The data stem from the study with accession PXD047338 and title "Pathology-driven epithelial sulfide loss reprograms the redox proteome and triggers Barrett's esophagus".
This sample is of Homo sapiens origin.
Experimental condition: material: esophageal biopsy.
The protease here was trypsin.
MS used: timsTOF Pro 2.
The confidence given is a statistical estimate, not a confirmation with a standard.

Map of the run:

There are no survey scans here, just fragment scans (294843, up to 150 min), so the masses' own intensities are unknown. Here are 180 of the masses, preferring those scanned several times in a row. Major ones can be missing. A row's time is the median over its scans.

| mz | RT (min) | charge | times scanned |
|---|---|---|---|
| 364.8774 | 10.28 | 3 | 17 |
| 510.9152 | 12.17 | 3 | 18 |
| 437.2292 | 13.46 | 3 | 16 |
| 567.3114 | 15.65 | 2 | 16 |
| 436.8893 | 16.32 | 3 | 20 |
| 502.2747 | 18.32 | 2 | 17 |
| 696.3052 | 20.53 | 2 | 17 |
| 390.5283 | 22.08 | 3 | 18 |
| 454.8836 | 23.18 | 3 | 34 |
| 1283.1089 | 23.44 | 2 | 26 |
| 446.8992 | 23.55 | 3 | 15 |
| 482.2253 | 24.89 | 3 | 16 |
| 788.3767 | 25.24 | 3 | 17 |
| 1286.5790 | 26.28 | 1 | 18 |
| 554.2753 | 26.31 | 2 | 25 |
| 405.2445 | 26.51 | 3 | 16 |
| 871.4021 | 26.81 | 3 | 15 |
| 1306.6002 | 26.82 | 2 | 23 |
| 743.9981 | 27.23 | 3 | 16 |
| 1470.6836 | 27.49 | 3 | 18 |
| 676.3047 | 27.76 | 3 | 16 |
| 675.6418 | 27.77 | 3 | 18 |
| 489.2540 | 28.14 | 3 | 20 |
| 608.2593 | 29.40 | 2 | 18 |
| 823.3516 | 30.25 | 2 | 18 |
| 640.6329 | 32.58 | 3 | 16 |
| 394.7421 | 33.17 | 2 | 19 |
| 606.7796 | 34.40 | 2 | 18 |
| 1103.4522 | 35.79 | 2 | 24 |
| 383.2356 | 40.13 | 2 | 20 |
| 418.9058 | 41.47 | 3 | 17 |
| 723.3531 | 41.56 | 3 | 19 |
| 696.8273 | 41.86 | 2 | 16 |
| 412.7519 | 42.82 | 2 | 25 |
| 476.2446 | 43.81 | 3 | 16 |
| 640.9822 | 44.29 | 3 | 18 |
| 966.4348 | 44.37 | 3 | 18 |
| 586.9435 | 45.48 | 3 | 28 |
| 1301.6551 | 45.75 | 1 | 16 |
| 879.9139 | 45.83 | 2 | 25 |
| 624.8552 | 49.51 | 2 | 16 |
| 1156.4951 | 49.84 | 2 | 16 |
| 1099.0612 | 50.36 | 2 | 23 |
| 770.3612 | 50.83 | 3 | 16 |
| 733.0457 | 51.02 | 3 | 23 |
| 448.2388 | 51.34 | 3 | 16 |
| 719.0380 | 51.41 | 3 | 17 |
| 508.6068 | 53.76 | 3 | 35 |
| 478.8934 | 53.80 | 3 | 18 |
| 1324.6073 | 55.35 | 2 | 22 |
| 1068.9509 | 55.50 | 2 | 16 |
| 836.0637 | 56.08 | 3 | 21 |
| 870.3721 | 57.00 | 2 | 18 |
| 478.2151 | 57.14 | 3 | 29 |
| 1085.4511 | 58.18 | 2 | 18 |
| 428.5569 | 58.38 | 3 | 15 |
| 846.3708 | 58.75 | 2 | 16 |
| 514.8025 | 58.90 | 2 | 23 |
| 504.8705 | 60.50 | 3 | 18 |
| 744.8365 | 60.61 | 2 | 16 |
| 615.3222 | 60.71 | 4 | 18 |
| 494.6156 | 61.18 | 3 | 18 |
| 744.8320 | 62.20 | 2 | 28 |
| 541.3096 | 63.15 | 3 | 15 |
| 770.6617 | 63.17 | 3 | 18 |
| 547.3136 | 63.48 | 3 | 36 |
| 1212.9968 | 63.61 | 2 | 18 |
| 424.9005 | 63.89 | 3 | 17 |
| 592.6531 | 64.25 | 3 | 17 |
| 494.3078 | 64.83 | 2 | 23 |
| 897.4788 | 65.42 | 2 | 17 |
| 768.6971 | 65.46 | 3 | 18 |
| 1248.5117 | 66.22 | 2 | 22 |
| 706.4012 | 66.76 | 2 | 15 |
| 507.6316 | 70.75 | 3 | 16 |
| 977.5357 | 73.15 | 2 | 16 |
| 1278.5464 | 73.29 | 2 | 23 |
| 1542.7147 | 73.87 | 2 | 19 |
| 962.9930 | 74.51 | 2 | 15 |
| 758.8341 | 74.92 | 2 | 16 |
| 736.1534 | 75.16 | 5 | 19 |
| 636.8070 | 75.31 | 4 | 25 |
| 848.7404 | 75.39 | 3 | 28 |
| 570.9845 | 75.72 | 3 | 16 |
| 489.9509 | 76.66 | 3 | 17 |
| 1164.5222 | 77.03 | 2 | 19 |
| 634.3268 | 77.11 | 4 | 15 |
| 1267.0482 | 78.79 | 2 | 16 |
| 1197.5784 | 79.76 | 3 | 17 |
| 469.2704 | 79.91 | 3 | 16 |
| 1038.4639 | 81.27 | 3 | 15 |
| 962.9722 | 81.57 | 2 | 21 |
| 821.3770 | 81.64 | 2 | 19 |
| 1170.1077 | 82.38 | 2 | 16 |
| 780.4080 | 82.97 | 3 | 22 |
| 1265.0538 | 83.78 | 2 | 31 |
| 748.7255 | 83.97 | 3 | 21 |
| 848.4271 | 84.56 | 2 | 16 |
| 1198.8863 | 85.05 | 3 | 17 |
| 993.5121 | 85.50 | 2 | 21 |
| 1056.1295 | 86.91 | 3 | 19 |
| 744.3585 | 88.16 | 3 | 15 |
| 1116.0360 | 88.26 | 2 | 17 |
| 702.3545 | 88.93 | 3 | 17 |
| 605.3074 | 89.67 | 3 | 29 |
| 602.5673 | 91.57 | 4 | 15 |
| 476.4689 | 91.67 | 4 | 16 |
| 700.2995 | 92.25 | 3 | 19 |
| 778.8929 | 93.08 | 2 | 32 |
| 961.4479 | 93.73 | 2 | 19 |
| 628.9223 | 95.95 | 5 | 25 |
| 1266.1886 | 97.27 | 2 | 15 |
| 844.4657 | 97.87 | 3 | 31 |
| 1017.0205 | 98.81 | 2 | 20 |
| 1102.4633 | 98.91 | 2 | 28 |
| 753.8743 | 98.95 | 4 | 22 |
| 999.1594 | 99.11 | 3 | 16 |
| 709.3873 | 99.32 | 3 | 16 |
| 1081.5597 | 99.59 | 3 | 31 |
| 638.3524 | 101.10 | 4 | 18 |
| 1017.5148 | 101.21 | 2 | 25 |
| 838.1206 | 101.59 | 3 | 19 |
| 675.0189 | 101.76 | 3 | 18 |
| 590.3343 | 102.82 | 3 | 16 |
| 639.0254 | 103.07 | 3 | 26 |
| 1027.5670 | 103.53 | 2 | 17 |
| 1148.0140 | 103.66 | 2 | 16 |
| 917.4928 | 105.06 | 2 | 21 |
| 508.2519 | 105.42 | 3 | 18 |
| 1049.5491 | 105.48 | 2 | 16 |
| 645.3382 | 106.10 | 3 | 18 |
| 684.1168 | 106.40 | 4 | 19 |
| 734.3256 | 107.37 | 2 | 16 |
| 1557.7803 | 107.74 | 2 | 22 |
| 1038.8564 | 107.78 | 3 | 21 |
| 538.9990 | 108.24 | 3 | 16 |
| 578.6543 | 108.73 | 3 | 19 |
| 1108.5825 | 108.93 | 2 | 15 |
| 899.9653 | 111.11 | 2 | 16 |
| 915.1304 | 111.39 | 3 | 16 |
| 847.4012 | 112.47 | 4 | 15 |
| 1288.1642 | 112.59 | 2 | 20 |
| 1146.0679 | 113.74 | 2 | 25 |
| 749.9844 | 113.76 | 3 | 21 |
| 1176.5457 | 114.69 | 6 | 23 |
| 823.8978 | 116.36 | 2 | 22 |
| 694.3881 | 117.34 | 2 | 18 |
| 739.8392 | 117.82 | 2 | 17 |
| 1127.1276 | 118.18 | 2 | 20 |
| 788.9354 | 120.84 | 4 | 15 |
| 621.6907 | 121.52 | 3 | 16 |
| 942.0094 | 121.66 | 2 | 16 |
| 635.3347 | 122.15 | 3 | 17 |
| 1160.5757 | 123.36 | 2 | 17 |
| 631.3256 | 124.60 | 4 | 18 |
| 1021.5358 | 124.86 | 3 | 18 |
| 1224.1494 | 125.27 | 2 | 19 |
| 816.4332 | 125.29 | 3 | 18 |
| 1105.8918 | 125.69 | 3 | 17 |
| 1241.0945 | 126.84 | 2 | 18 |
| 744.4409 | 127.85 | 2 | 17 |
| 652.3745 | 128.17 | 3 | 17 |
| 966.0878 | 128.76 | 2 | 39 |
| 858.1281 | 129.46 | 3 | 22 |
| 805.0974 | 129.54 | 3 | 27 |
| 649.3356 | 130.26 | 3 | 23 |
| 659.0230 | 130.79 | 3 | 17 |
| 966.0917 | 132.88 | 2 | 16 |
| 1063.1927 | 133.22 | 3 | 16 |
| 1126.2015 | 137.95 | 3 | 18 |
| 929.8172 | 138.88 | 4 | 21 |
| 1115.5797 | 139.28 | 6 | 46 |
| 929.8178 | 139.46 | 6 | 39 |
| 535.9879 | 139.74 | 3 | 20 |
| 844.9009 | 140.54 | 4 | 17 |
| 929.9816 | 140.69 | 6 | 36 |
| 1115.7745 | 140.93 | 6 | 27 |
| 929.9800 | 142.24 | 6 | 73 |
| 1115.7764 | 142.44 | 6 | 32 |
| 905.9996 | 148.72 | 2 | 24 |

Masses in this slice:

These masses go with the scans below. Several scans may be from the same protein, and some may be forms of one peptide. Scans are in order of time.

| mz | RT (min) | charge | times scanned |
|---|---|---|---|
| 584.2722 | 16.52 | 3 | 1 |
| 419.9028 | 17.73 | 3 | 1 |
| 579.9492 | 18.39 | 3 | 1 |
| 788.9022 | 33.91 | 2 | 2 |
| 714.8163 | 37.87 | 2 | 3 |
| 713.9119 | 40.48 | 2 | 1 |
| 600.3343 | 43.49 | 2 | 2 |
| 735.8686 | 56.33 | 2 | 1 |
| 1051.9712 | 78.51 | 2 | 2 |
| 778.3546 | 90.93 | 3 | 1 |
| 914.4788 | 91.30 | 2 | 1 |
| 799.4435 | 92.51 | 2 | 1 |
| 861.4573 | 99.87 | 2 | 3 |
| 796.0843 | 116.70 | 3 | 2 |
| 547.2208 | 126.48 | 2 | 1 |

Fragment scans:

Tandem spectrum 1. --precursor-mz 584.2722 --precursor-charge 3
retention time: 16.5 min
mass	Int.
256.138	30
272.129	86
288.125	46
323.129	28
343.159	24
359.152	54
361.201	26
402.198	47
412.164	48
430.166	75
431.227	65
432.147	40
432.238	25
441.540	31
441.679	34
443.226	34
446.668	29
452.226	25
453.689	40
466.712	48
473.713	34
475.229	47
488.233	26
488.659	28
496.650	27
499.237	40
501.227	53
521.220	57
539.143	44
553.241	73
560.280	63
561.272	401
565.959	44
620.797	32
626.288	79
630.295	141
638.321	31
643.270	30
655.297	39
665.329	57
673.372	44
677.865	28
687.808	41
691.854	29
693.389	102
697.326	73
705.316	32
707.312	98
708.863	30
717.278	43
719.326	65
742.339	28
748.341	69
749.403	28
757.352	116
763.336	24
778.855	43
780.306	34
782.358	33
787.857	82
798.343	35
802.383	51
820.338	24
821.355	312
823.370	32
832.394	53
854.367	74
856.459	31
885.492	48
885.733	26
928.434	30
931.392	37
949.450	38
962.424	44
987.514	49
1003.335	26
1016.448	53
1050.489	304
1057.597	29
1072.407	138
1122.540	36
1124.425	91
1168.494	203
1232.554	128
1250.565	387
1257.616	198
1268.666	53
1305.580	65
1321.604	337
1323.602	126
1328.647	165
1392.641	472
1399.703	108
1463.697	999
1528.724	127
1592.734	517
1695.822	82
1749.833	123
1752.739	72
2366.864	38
Best candidate: SAEAAAEATKNM[Oxidation]EAGAGR [0.99]
Protein: Triokinase/FMN cyclase (TKFC, Q3LXA3)
Interpreted peaks: 272.129 = y6-NH3++ | 343.159 = int. AEAA | 359.152 = b4 | 443.226 = y9-CH4SO++ | 466.712 = y9-NH3++ | 475.229 = y9++ | 501.227 = b6 | 560.280 = y6 | 561.272 = y11++ | 687.808 = b14-NH3++ | 707.312 = y7 | 757.352 = y8-CH4SO | 787.857 = y16-H2O++ | 821.355 = y8 | 823.370 = y17-H2O++ | 832.394 = y17++ | 949.450 = y9 | 1050.489 = y10 | 1232.554 = y12-H2O | 1250.565 = y12 | 1257.616 = y13-CH4SO | 1321.604 = y13 | 1328.647 = y14-CH4SO | 1392.641 = y14 | 1463.697 = y15 | 1528.724 = y16-CH4SO | 1592.734 = y16

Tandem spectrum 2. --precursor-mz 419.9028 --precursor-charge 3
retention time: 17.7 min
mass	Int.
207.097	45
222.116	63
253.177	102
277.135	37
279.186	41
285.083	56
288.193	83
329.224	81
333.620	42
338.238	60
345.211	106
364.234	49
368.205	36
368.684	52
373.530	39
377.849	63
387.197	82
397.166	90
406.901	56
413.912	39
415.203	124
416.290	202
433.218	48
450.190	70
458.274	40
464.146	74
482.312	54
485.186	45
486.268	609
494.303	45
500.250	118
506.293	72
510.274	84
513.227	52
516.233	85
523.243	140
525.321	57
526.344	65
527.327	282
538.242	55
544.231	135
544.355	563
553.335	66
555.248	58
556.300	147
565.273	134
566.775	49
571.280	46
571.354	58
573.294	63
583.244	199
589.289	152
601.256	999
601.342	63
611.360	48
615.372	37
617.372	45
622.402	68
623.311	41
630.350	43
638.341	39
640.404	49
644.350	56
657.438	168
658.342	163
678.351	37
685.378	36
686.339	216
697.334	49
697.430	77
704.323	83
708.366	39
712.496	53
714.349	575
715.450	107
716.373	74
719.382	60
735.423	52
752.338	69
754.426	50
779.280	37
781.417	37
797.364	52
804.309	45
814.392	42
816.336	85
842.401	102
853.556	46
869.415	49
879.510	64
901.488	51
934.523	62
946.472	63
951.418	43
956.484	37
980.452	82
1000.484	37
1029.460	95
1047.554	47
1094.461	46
Best candidate: REEEGIQLRK [0.65]; REEEGLQLRK [0.30]
Leucine and isoleucine cannot be told apart here.
Protein: Importin subunit alpha-7 (KPNA6, O60684) (or a close relative)
Interpreted peaks (first sequence): 329.224 = y5++ | 387.197 = a3 | 416.290 = y3 | 526.344 = y4-H2O | 527.327 = y4-NH3 | 544.231 = b4 | 544.355 = y4 | 556.300 = b9++ | 583.244 = b5-H2O | 601.256 = b5 | 640.404 = y5-NH3 | 657.438 = y5 | 697.430 = y6-NH3 | 714.349 = b6 | 842.401 = b7

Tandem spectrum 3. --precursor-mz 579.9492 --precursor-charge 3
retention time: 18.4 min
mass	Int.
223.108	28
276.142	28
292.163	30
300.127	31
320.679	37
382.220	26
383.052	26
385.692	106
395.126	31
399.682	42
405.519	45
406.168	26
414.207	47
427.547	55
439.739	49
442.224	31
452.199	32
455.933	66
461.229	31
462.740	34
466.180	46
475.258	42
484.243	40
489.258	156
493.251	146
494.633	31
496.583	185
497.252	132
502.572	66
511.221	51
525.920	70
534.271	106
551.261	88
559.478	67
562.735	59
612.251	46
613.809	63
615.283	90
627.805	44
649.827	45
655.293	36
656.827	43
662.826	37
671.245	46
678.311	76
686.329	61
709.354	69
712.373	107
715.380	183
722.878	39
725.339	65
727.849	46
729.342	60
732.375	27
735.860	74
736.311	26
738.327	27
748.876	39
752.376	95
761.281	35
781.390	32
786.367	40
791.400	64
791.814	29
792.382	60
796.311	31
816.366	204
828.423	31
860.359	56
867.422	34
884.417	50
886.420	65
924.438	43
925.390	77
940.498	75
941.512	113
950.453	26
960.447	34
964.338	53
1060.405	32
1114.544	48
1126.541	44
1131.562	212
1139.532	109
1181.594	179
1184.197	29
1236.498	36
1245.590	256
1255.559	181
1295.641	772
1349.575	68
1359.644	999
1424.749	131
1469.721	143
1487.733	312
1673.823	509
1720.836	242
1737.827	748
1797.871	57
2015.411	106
Best candidate: SYKNNALNPEEM[Oxidation]RR [0.90]
Protein: Importin subunit alpha-7 (KPNA6, O60684)
Interpreted peaks: 223.108 = a2 | 300.127 = int. NNA | 461.229 = y3-NH3 | 496.583 = y12+++ | 678.311 = b6 | 735.860 = y12-NH3++ | 791.400 = b7 | 816.366 = y6-NH3 | 1114.544 = y9-NH3 | 1131.562 = b10 | 1181.594 = y10-CH4SO | 1245.590 = y10 | 1295.641 = y11-CH4SO | 1359.644 = y11 | 1469.721 = y12-H2O | 1487.733 = y12 | 1737.827 = parent

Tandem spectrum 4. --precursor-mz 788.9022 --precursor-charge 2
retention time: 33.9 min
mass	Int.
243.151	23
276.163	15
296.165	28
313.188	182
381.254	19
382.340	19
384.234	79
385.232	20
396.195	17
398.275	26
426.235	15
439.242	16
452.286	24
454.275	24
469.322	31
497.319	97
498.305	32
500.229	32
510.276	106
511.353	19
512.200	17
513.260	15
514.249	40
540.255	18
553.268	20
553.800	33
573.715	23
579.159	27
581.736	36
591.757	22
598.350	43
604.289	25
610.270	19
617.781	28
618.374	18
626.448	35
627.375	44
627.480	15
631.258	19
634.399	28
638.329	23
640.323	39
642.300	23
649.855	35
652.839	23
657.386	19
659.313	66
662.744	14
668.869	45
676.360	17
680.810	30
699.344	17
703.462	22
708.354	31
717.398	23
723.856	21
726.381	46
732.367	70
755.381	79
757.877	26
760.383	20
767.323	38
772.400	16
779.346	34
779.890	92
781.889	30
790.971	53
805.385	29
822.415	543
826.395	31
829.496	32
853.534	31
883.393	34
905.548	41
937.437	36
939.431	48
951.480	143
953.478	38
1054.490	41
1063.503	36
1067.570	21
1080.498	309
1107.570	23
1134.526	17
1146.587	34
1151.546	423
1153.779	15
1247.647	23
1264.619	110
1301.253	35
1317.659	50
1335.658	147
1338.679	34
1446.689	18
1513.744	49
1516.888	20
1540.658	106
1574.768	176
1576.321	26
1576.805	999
Best candidate: LQALAEEPSQPHTR [0.99]
Protein: Rho guanine nucleotide exchange factor 16 (ARHGEF16, Q5VV41)
Interpreted peaks: 276.163 = y2 | 296.165 = b3-NH3 | 313.188 = b3 | 396.195 = y3-NH3 | 510.276 = y4 | 638.329 = y5 | 708.354 = y6-NH3 | 723.856 = y13-NH3++ | 732.367 = y13++ | 755.381 = b7 | 779.890 = parent-H2O++ | 805.385 = y7-NH3 | 822.415 = y7 | 951.480 = y8 | 1080.498 = y9 | 1134.526 = y10-NH3 | 1146.587 = b11-H2O | 1151.546 = y10 | 1264.619 = y11 | 1317.659 = y12-H2O | 1335.658 = y12 | 1446.689 = y13-NH3 | 1576.805 = parent

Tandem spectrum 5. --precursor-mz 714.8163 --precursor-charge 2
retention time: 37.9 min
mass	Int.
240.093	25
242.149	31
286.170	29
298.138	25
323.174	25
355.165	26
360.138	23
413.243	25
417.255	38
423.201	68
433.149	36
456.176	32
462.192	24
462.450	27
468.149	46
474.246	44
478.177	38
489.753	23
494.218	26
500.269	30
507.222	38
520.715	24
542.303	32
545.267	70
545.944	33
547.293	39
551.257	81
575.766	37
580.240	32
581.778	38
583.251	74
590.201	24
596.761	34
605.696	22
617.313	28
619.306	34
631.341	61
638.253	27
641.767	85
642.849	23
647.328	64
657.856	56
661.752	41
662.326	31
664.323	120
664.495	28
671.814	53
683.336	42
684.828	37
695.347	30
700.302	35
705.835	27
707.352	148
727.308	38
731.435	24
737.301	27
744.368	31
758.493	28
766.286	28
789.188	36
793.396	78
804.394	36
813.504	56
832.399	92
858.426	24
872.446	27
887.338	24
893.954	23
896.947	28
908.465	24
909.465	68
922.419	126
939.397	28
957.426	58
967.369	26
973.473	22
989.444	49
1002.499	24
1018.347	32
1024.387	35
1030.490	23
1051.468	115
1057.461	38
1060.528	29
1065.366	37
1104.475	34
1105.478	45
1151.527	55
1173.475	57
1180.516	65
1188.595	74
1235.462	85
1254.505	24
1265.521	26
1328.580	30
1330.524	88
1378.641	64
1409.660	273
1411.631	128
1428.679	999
Best candidate: FTEEEELQM[Oxidation]TR [0.90]
Protein: Proline dehydrogenase 1, mitochondrial (PRODH, O43272)
Interpreted peaks: 423.201 = y3 | 551.257 = y4 | 647.328 = y5-NH3 | 793.396 = y6 | 858.426 = y7-CH4SO | 922.419 = y7 | 1051.468 = y8 | 1180.516 = y9 | 1254.505 = b10

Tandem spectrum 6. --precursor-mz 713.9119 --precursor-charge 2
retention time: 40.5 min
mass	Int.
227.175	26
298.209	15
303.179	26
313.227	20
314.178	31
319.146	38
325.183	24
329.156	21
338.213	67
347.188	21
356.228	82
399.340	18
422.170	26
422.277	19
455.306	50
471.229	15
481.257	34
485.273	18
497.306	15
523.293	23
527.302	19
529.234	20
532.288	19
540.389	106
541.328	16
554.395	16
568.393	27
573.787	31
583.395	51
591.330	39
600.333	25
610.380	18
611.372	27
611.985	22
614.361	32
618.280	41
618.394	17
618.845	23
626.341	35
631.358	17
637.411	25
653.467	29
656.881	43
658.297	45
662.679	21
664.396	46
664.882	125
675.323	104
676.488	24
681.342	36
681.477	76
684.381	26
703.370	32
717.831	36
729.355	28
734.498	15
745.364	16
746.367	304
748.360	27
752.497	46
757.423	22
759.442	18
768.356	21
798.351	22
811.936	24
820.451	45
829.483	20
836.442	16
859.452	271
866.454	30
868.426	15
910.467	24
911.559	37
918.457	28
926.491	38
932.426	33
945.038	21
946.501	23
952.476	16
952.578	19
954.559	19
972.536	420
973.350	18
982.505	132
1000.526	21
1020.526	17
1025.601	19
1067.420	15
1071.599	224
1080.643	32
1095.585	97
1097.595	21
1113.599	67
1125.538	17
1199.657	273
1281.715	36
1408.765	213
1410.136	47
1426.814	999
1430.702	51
Best candidate: VKQVLLAQAEAEK [0.99]
Protein: Flotillin-2 (FLOT2, Q14254)
Interpreted peaks: 338.213 = b3-H2O | 347.188 = y3 | 356.228 = b3 | 455.306 = b4 | 527.302 = y10-H2O++ | 540.389 = a5 | 568.393 = b5 | 591.330 = y11-H2O++ | 600.333 = y11++ | 653.467 = a6 | 658.297 = y6-NH3 | 675.323 = y6 | 681.477 = b6 | 729.355 = y7-NH3 | 734.498 = b7-H2O | 746.367 = y7 | 752.497 = b7 | 859.452 = y8 | 972.536 = y9 | 1071.599 = y10 | 1080.643 = b10 | 1199.657 = y11 | 1426.814 = parent

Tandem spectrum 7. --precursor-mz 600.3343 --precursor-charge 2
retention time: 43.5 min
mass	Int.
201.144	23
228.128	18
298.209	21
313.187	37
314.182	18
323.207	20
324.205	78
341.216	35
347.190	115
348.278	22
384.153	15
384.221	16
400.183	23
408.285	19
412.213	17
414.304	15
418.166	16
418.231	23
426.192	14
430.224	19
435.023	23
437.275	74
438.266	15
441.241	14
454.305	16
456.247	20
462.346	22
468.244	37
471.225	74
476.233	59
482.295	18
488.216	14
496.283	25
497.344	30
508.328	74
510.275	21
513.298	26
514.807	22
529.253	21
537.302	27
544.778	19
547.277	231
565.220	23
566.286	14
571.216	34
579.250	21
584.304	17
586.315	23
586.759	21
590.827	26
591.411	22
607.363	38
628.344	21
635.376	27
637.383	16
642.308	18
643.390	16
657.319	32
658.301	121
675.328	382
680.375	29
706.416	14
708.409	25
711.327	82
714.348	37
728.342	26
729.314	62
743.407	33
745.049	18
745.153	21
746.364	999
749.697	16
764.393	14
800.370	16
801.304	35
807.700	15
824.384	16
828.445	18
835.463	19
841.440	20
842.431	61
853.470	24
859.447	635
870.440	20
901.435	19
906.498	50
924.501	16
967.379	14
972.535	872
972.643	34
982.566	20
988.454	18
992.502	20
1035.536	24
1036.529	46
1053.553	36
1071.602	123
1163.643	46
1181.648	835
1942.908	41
Relative to scan 6, the neutral mass is about 227.16 Da lighter. Shared peaks include that scan's y3, y6, y7, y8, y9 and y10. Shifted by that mass: scan 6's b10 to 853.470 (b8 here).
Best candidate: QVLLAQAEAEK [0.99]
Protein: Flotillin-2 (FLOT2, Q14254)
Interpreted peaks: 298.209 = int. LLA | 313.187 = int. LAQ | 323.207 = b3-H2O | 341.216 = b3 | 347.190 = y3 | 384.221 = int. LAQA | 400.183 = int. AQAE | 430.224 = y8++ | 437.275 = b4-NH3 | 454.305 = b4 | 476.233 = y4 | 529.253 = y5-H2O | 547.277 = y5 | 635.376 = b6-H2O | 657.319 = y6-H2O | 658.301 = y6-NH3 | 675.328 = y6 | 706.416 = b7-H2O | 746.364 = y7 | 835.463 = b8-H2O | 841.440 = y8-H2O | 842.431 = y8-NH3 | 853.470 = b8 | 859.447 = y8 | 906.498 = b9-H2O | 924.501 = b9 | 972.535 = y9 | 1035.536 = b10-H2O | 1036.529 = b10-NH3 | 1053.553 = b10 | 1071.602 = y10

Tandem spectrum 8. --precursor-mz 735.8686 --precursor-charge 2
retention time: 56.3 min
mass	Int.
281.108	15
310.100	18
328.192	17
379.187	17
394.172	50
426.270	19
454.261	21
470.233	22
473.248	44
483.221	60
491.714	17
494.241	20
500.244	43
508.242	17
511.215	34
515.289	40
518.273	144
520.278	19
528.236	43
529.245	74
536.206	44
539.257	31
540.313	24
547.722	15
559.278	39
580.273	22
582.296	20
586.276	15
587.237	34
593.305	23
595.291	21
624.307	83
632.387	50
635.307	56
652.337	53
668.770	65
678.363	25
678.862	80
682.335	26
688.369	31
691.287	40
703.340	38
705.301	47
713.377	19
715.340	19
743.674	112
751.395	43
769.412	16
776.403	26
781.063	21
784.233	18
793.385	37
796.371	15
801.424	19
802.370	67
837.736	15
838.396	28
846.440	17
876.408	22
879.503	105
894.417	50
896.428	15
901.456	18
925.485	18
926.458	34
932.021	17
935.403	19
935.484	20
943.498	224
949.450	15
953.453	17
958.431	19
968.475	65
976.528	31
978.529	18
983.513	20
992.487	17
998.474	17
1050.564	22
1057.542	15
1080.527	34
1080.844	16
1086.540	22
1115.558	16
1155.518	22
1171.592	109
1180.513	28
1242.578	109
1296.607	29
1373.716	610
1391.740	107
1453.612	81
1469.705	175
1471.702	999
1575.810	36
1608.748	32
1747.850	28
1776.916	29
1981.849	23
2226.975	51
Best candidate: LDAGGNPASGLPM[Oxidation]VR [0.90]
Protein: Rho guanine nucleotide exchange factor 16 (ARHGEF16, Q5VV41)
Interpreted peaks: 500.244 = a6 | 511.215 = b6-NH3 | 518.273 = y4 | 520.278 = y10-H2O++ | 528.236 = b6 | 688.369 = y6 | 846.440 = y8 | 925.485 = y9-H2O | 926.458 = y9-NH3 | 943.498 = y9 | 953.453 = b11 | 1050.564 = y11-CH4SO | 1057.542 = y10 | 1171.592 = y12 | 1180.513 = b13-NH3 | 1296.607 = b14

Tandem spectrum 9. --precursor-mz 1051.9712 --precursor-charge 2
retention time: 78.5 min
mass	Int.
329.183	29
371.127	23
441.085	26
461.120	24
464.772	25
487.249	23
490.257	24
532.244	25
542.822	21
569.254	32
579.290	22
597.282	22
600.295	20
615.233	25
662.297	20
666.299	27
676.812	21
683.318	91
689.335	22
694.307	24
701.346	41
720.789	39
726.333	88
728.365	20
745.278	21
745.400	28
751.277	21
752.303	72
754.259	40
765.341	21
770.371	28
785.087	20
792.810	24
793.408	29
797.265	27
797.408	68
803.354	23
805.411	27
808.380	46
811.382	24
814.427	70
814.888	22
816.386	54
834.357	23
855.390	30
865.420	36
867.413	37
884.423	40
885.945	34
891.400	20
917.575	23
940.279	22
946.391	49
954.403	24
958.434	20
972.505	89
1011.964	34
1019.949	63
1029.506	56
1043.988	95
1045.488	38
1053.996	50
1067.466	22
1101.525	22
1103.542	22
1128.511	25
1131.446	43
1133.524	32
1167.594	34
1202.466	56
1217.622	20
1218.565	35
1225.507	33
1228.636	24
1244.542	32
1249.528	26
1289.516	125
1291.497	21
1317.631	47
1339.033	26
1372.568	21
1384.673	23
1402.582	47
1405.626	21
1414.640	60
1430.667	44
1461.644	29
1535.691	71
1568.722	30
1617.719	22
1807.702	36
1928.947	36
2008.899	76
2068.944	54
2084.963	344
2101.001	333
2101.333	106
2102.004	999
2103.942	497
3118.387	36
Best candidate: TLNASDVLSAM[Oxidation]EEM[Oxidation]EFQR [0.90]
Protein: DNA polymerase epsilon subunit 3 (POLE3, Q9NRF9)
Interpreted peaks: 329.183 = b3 | 487.249 = b5 | 579.290 = y4 | 701.346 = b7 | 726.333 = y5 | 797.408 = b8-NH3 | 814.427 = b8 | 884.423 = b9-NH3 | 972.505 = b10 | 1101.525 = b11-H2O | 1131.446 = y8 | 1202.466 = y9 | 1289.516 = y10 | 1402.582 = y11

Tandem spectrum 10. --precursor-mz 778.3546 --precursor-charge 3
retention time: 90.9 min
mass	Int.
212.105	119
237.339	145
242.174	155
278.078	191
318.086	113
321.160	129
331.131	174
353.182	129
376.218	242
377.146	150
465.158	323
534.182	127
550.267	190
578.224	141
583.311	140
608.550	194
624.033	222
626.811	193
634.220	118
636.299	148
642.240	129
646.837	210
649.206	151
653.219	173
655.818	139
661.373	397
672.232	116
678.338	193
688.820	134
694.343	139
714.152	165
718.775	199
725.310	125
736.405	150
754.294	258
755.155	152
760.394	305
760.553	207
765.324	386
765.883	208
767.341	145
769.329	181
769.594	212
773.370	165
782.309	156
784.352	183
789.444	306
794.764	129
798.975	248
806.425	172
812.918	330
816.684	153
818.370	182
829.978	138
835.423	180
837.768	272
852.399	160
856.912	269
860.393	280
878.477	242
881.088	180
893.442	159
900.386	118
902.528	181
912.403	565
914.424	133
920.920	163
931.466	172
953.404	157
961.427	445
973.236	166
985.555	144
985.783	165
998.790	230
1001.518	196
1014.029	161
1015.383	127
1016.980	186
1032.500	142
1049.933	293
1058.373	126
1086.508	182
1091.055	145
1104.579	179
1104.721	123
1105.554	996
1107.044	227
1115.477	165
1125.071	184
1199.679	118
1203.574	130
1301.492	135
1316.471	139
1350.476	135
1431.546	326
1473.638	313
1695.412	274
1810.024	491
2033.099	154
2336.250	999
Best candidate: EM[Oxidation]VEM[Oxidation]LFSDDSDLQLATTQK [0.90]
Protein: Importin subunit alpha-7 (KPNA6, O60684)
Interpreted peaks: 376.218 = y3 | 634.220 = b5-H2O | 765.324 = b6 | 789.444 = y7 | 902.528 = y8 | 1104.579 = y10 | 1431.546 = b12

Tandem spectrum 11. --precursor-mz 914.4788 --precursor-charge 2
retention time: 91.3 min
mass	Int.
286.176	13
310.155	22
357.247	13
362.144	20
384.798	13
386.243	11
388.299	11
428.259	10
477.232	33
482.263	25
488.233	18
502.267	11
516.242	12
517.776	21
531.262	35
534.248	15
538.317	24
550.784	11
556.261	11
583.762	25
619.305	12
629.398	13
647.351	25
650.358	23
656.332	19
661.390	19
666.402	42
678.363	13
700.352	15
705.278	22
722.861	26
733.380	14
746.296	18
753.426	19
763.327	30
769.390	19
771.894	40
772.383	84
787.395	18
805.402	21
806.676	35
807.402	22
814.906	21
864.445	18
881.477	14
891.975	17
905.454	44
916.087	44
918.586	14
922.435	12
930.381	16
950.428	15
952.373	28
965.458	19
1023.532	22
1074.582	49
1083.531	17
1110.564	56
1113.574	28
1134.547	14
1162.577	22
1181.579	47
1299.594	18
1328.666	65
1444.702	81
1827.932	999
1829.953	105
Best candidate: TIAVDFASEDIYDKIK [0.90]
Protein: Very-long-chain 3-oxoacyl-CoA reductase (HSD17B12, Q53GQ0)
Interpreted peaks: 286.176 = b3 | 388.299 = y3 | 482.263 = b5-H2O | 647.351 = b6 | 656.332 = y11-NH3++ | 771.894 = y13++ | 787.395 = b8-H2O | 805.402 = b8 | 807.402 = y14++ | 905.454 = parent-H2O++ | 1023.532 = y8 | 1110.564 = y9 | 1162.577 = b11 | 1328.666 = y11 | 1827.932 = parent

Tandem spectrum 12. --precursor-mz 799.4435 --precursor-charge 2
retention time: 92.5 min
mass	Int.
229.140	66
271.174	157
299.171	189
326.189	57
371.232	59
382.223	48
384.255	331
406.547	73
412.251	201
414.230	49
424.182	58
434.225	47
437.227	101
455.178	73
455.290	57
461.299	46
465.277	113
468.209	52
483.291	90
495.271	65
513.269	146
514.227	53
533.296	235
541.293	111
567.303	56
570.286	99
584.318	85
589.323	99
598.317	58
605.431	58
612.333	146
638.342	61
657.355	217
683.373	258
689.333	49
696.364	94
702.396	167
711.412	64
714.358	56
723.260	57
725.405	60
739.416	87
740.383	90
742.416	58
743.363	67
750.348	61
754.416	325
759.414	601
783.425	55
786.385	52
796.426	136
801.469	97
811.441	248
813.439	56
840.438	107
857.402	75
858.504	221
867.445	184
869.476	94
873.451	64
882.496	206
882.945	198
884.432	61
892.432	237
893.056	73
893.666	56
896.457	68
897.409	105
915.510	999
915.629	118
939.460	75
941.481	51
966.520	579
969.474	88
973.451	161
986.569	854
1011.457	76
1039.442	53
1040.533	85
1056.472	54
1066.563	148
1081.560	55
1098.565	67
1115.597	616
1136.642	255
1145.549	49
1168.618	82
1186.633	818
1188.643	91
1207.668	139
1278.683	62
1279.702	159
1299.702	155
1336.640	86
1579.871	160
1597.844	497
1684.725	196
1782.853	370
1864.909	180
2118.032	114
Best candidate: VAGALAEAGVGLEEIAK [0.99]
Protein: Triokinase/FMN cyclase (TKFC, Q3LXA3)
Interpreted peaks: 271.174 = a4 | 299.171 = b4 | 412.251 = b5 | 465.277 = b6-H2O | 483.291 = b6 | 589.323 = y5 | 612.333 = b7 | 683.373 = b8 | 702.396 = y6 | 740.383 = b9 | 759.414 = y7 | 858.504 = y8 | 915.510 = y9 | 986.569 = y10 | 1098.565 = y11-NH3 | 1115.597 = y11 | 1168.618 = y12-H2O | 1186.633 = y12 | 1299.702 = y13

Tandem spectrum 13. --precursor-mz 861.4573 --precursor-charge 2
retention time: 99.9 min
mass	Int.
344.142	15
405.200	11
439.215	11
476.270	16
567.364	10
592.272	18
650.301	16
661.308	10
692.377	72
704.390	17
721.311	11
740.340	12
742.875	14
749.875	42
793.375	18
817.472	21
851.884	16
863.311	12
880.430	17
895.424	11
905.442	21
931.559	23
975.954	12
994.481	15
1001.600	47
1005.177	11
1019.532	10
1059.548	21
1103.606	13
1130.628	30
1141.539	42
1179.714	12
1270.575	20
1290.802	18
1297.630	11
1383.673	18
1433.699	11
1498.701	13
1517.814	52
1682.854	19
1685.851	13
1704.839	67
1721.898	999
Best candidate: GFGSDKEAILDIITSR [0.90]
Protein: Annexin A6 (ANXA6, P08133)
Interpreted peaks: 592.272 = b6 | 704.390 = y6 | 721.311 = b7 | 817.472 = y7 | 905.442 = b9 | 1001.600 = y9 | 1130.628 = y10 | 1517.814 = y14 | 1721.898 = parent

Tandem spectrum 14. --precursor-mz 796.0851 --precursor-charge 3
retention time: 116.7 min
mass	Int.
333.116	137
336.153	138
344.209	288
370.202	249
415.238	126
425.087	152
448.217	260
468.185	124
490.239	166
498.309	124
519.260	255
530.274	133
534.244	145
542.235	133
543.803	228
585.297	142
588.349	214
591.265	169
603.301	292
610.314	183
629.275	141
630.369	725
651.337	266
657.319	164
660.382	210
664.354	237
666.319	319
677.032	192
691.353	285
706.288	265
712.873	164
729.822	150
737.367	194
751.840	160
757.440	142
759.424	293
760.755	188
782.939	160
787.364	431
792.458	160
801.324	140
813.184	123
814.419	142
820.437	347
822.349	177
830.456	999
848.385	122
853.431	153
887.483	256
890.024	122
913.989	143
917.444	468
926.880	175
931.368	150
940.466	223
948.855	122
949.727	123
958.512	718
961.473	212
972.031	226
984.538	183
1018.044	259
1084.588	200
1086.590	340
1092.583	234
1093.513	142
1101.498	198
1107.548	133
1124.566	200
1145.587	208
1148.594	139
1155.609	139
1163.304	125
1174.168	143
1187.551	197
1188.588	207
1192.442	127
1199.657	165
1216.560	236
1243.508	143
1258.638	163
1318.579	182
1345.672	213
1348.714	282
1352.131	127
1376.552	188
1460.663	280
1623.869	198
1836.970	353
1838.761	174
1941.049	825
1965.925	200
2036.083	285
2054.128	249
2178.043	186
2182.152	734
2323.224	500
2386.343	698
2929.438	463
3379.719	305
Best candidate: GM[Oxidation]QLEDLKQQLQQAEEALVAK [0.90]
Protein: NF-kappa-B essential modulator (IKBKG, Q9Y6K9)
Interpreted peaks: 543.803 = y10++ | 664.354 = y12++ | 759.424 = y7 | 814.419 = b14++ | 830.456 = y8 | 958.512 = y9 | 1086.590 = y10 | 1187.551 = b10 | 1199.657 = y11 | 1941.049 = y17 | 2036.083 = y18-H2O | 2054.128 = y18 | 2182.152 = y19

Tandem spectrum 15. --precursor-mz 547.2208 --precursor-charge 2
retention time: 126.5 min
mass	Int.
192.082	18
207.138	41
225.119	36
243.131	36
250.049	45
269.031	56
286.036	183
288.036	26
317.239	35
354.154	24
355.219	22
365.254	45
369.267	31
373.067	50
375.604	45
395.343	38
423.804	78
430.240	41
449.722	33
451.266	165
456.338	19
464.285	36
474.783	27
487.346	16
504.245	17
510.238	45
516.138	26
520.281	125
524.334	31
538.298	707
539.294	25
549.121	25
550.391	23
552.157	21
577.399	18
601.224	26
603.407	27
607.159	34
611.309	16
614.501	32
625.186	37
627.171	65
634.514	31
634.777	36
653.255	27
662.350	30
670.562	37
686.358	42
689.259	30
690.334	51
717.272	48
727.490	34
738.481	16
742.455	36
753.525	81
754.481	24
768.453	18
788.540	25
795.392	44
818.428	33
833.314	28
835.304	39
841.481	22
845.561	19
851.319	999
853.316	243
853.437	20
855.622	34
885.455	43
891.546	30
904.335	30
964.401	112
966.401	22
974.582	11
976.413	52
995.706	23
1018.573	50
Best candidate: EISDDEEEK [0.55]
Protein: Putative heat shock protein HSP 90-beta 4 (HSP90AB4P, Q58FF6), if the peptide is right
Interpreted peaks: 225.119 = b2-H2O | 243.131 = b2 | 689.259 = b6 | 833.314 = y7-H2O | 851.319 = y7 | 964.401 = y8

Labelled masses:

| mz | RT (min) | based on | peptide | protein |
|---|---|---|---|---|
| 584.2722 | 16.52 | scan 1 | SAEAAAEATKNM[Oxidation]EAGAGR | TKFC |
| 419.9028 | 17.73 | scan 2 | REEEGIQLRK (I or L uncertain) | KPNA6 (or a close relative) |
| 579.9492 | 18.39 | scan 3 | SYKNNALNPEEM[Oxidation]RR | KPNA6 |
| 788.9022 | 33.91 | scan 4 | LQALAEEPSQPHTR | ARHGEF16 |
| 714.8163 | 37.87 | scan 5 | FTEEEELQM[Oxidation]TR | PRODH |
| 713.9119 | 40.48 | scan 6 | VKQVLLAQAEAEK | FLOT2 |
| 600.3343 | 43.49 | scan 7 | QVLLAQAEAEK | FLOT2 |
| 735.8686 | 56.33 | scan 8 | LDAGGNPASGLPM[Oxidation]VR | ARHGEF16 |
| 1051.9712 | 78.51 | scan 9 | TLNASDVLSAM[Oxidation]EEM[Oxidation]EFQR | POLE3 |
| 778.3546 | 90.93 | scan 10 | EM[Oxidation]VEM[Oxidation]LFSDDSDLQLATTQK | KPNA6 |
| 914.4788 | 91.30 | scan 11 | TIAVDFASEDIYDKIK | HSD17B12 |
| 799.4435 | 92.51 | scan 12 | VAGALAEAGVGLEEIAK | TKFC |
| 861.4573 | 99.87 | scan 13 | GFGSDKEAILDIITSR | ANXA6 |
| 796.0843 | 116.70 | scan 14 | GM[Oxidation]QLEDLKQQLQQAEEALVAK | IKBKG |
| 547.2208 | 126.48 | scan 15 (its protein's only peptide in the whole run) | EISDDEEEK (uncertain) | HSP90AB4P, if the peptide is right (rests on one peptide) |

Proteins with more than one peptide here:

- Scans 1 and 12: 2 peptides of Triokinase/FMN cyclase (TKFC, Q3LXA3). These scans cover residues 163-179 and 526-543 of its 575 residues.
- Scans 2, 3 and 10: 3 peptides of Importin subunit alpha-7 (KPNA6, O60684). These scans cover residues 16-29, 31-40 and 84-103 of its 536 residues. 1 of the peptides could also come from a close relative.
- Scans 4 and 8: 2 peptides of Rho guanine nucleotide exchange factor 16 (ARHGEF16, Q5VV41). These scans cover residues 25-39 and 177-190 of its 709 residues.
- Scans 6 and 7: 2 peptides of Flotillin-2 (FLOT2, Q14254). These scans cover residues 306-318 of its 428 residues.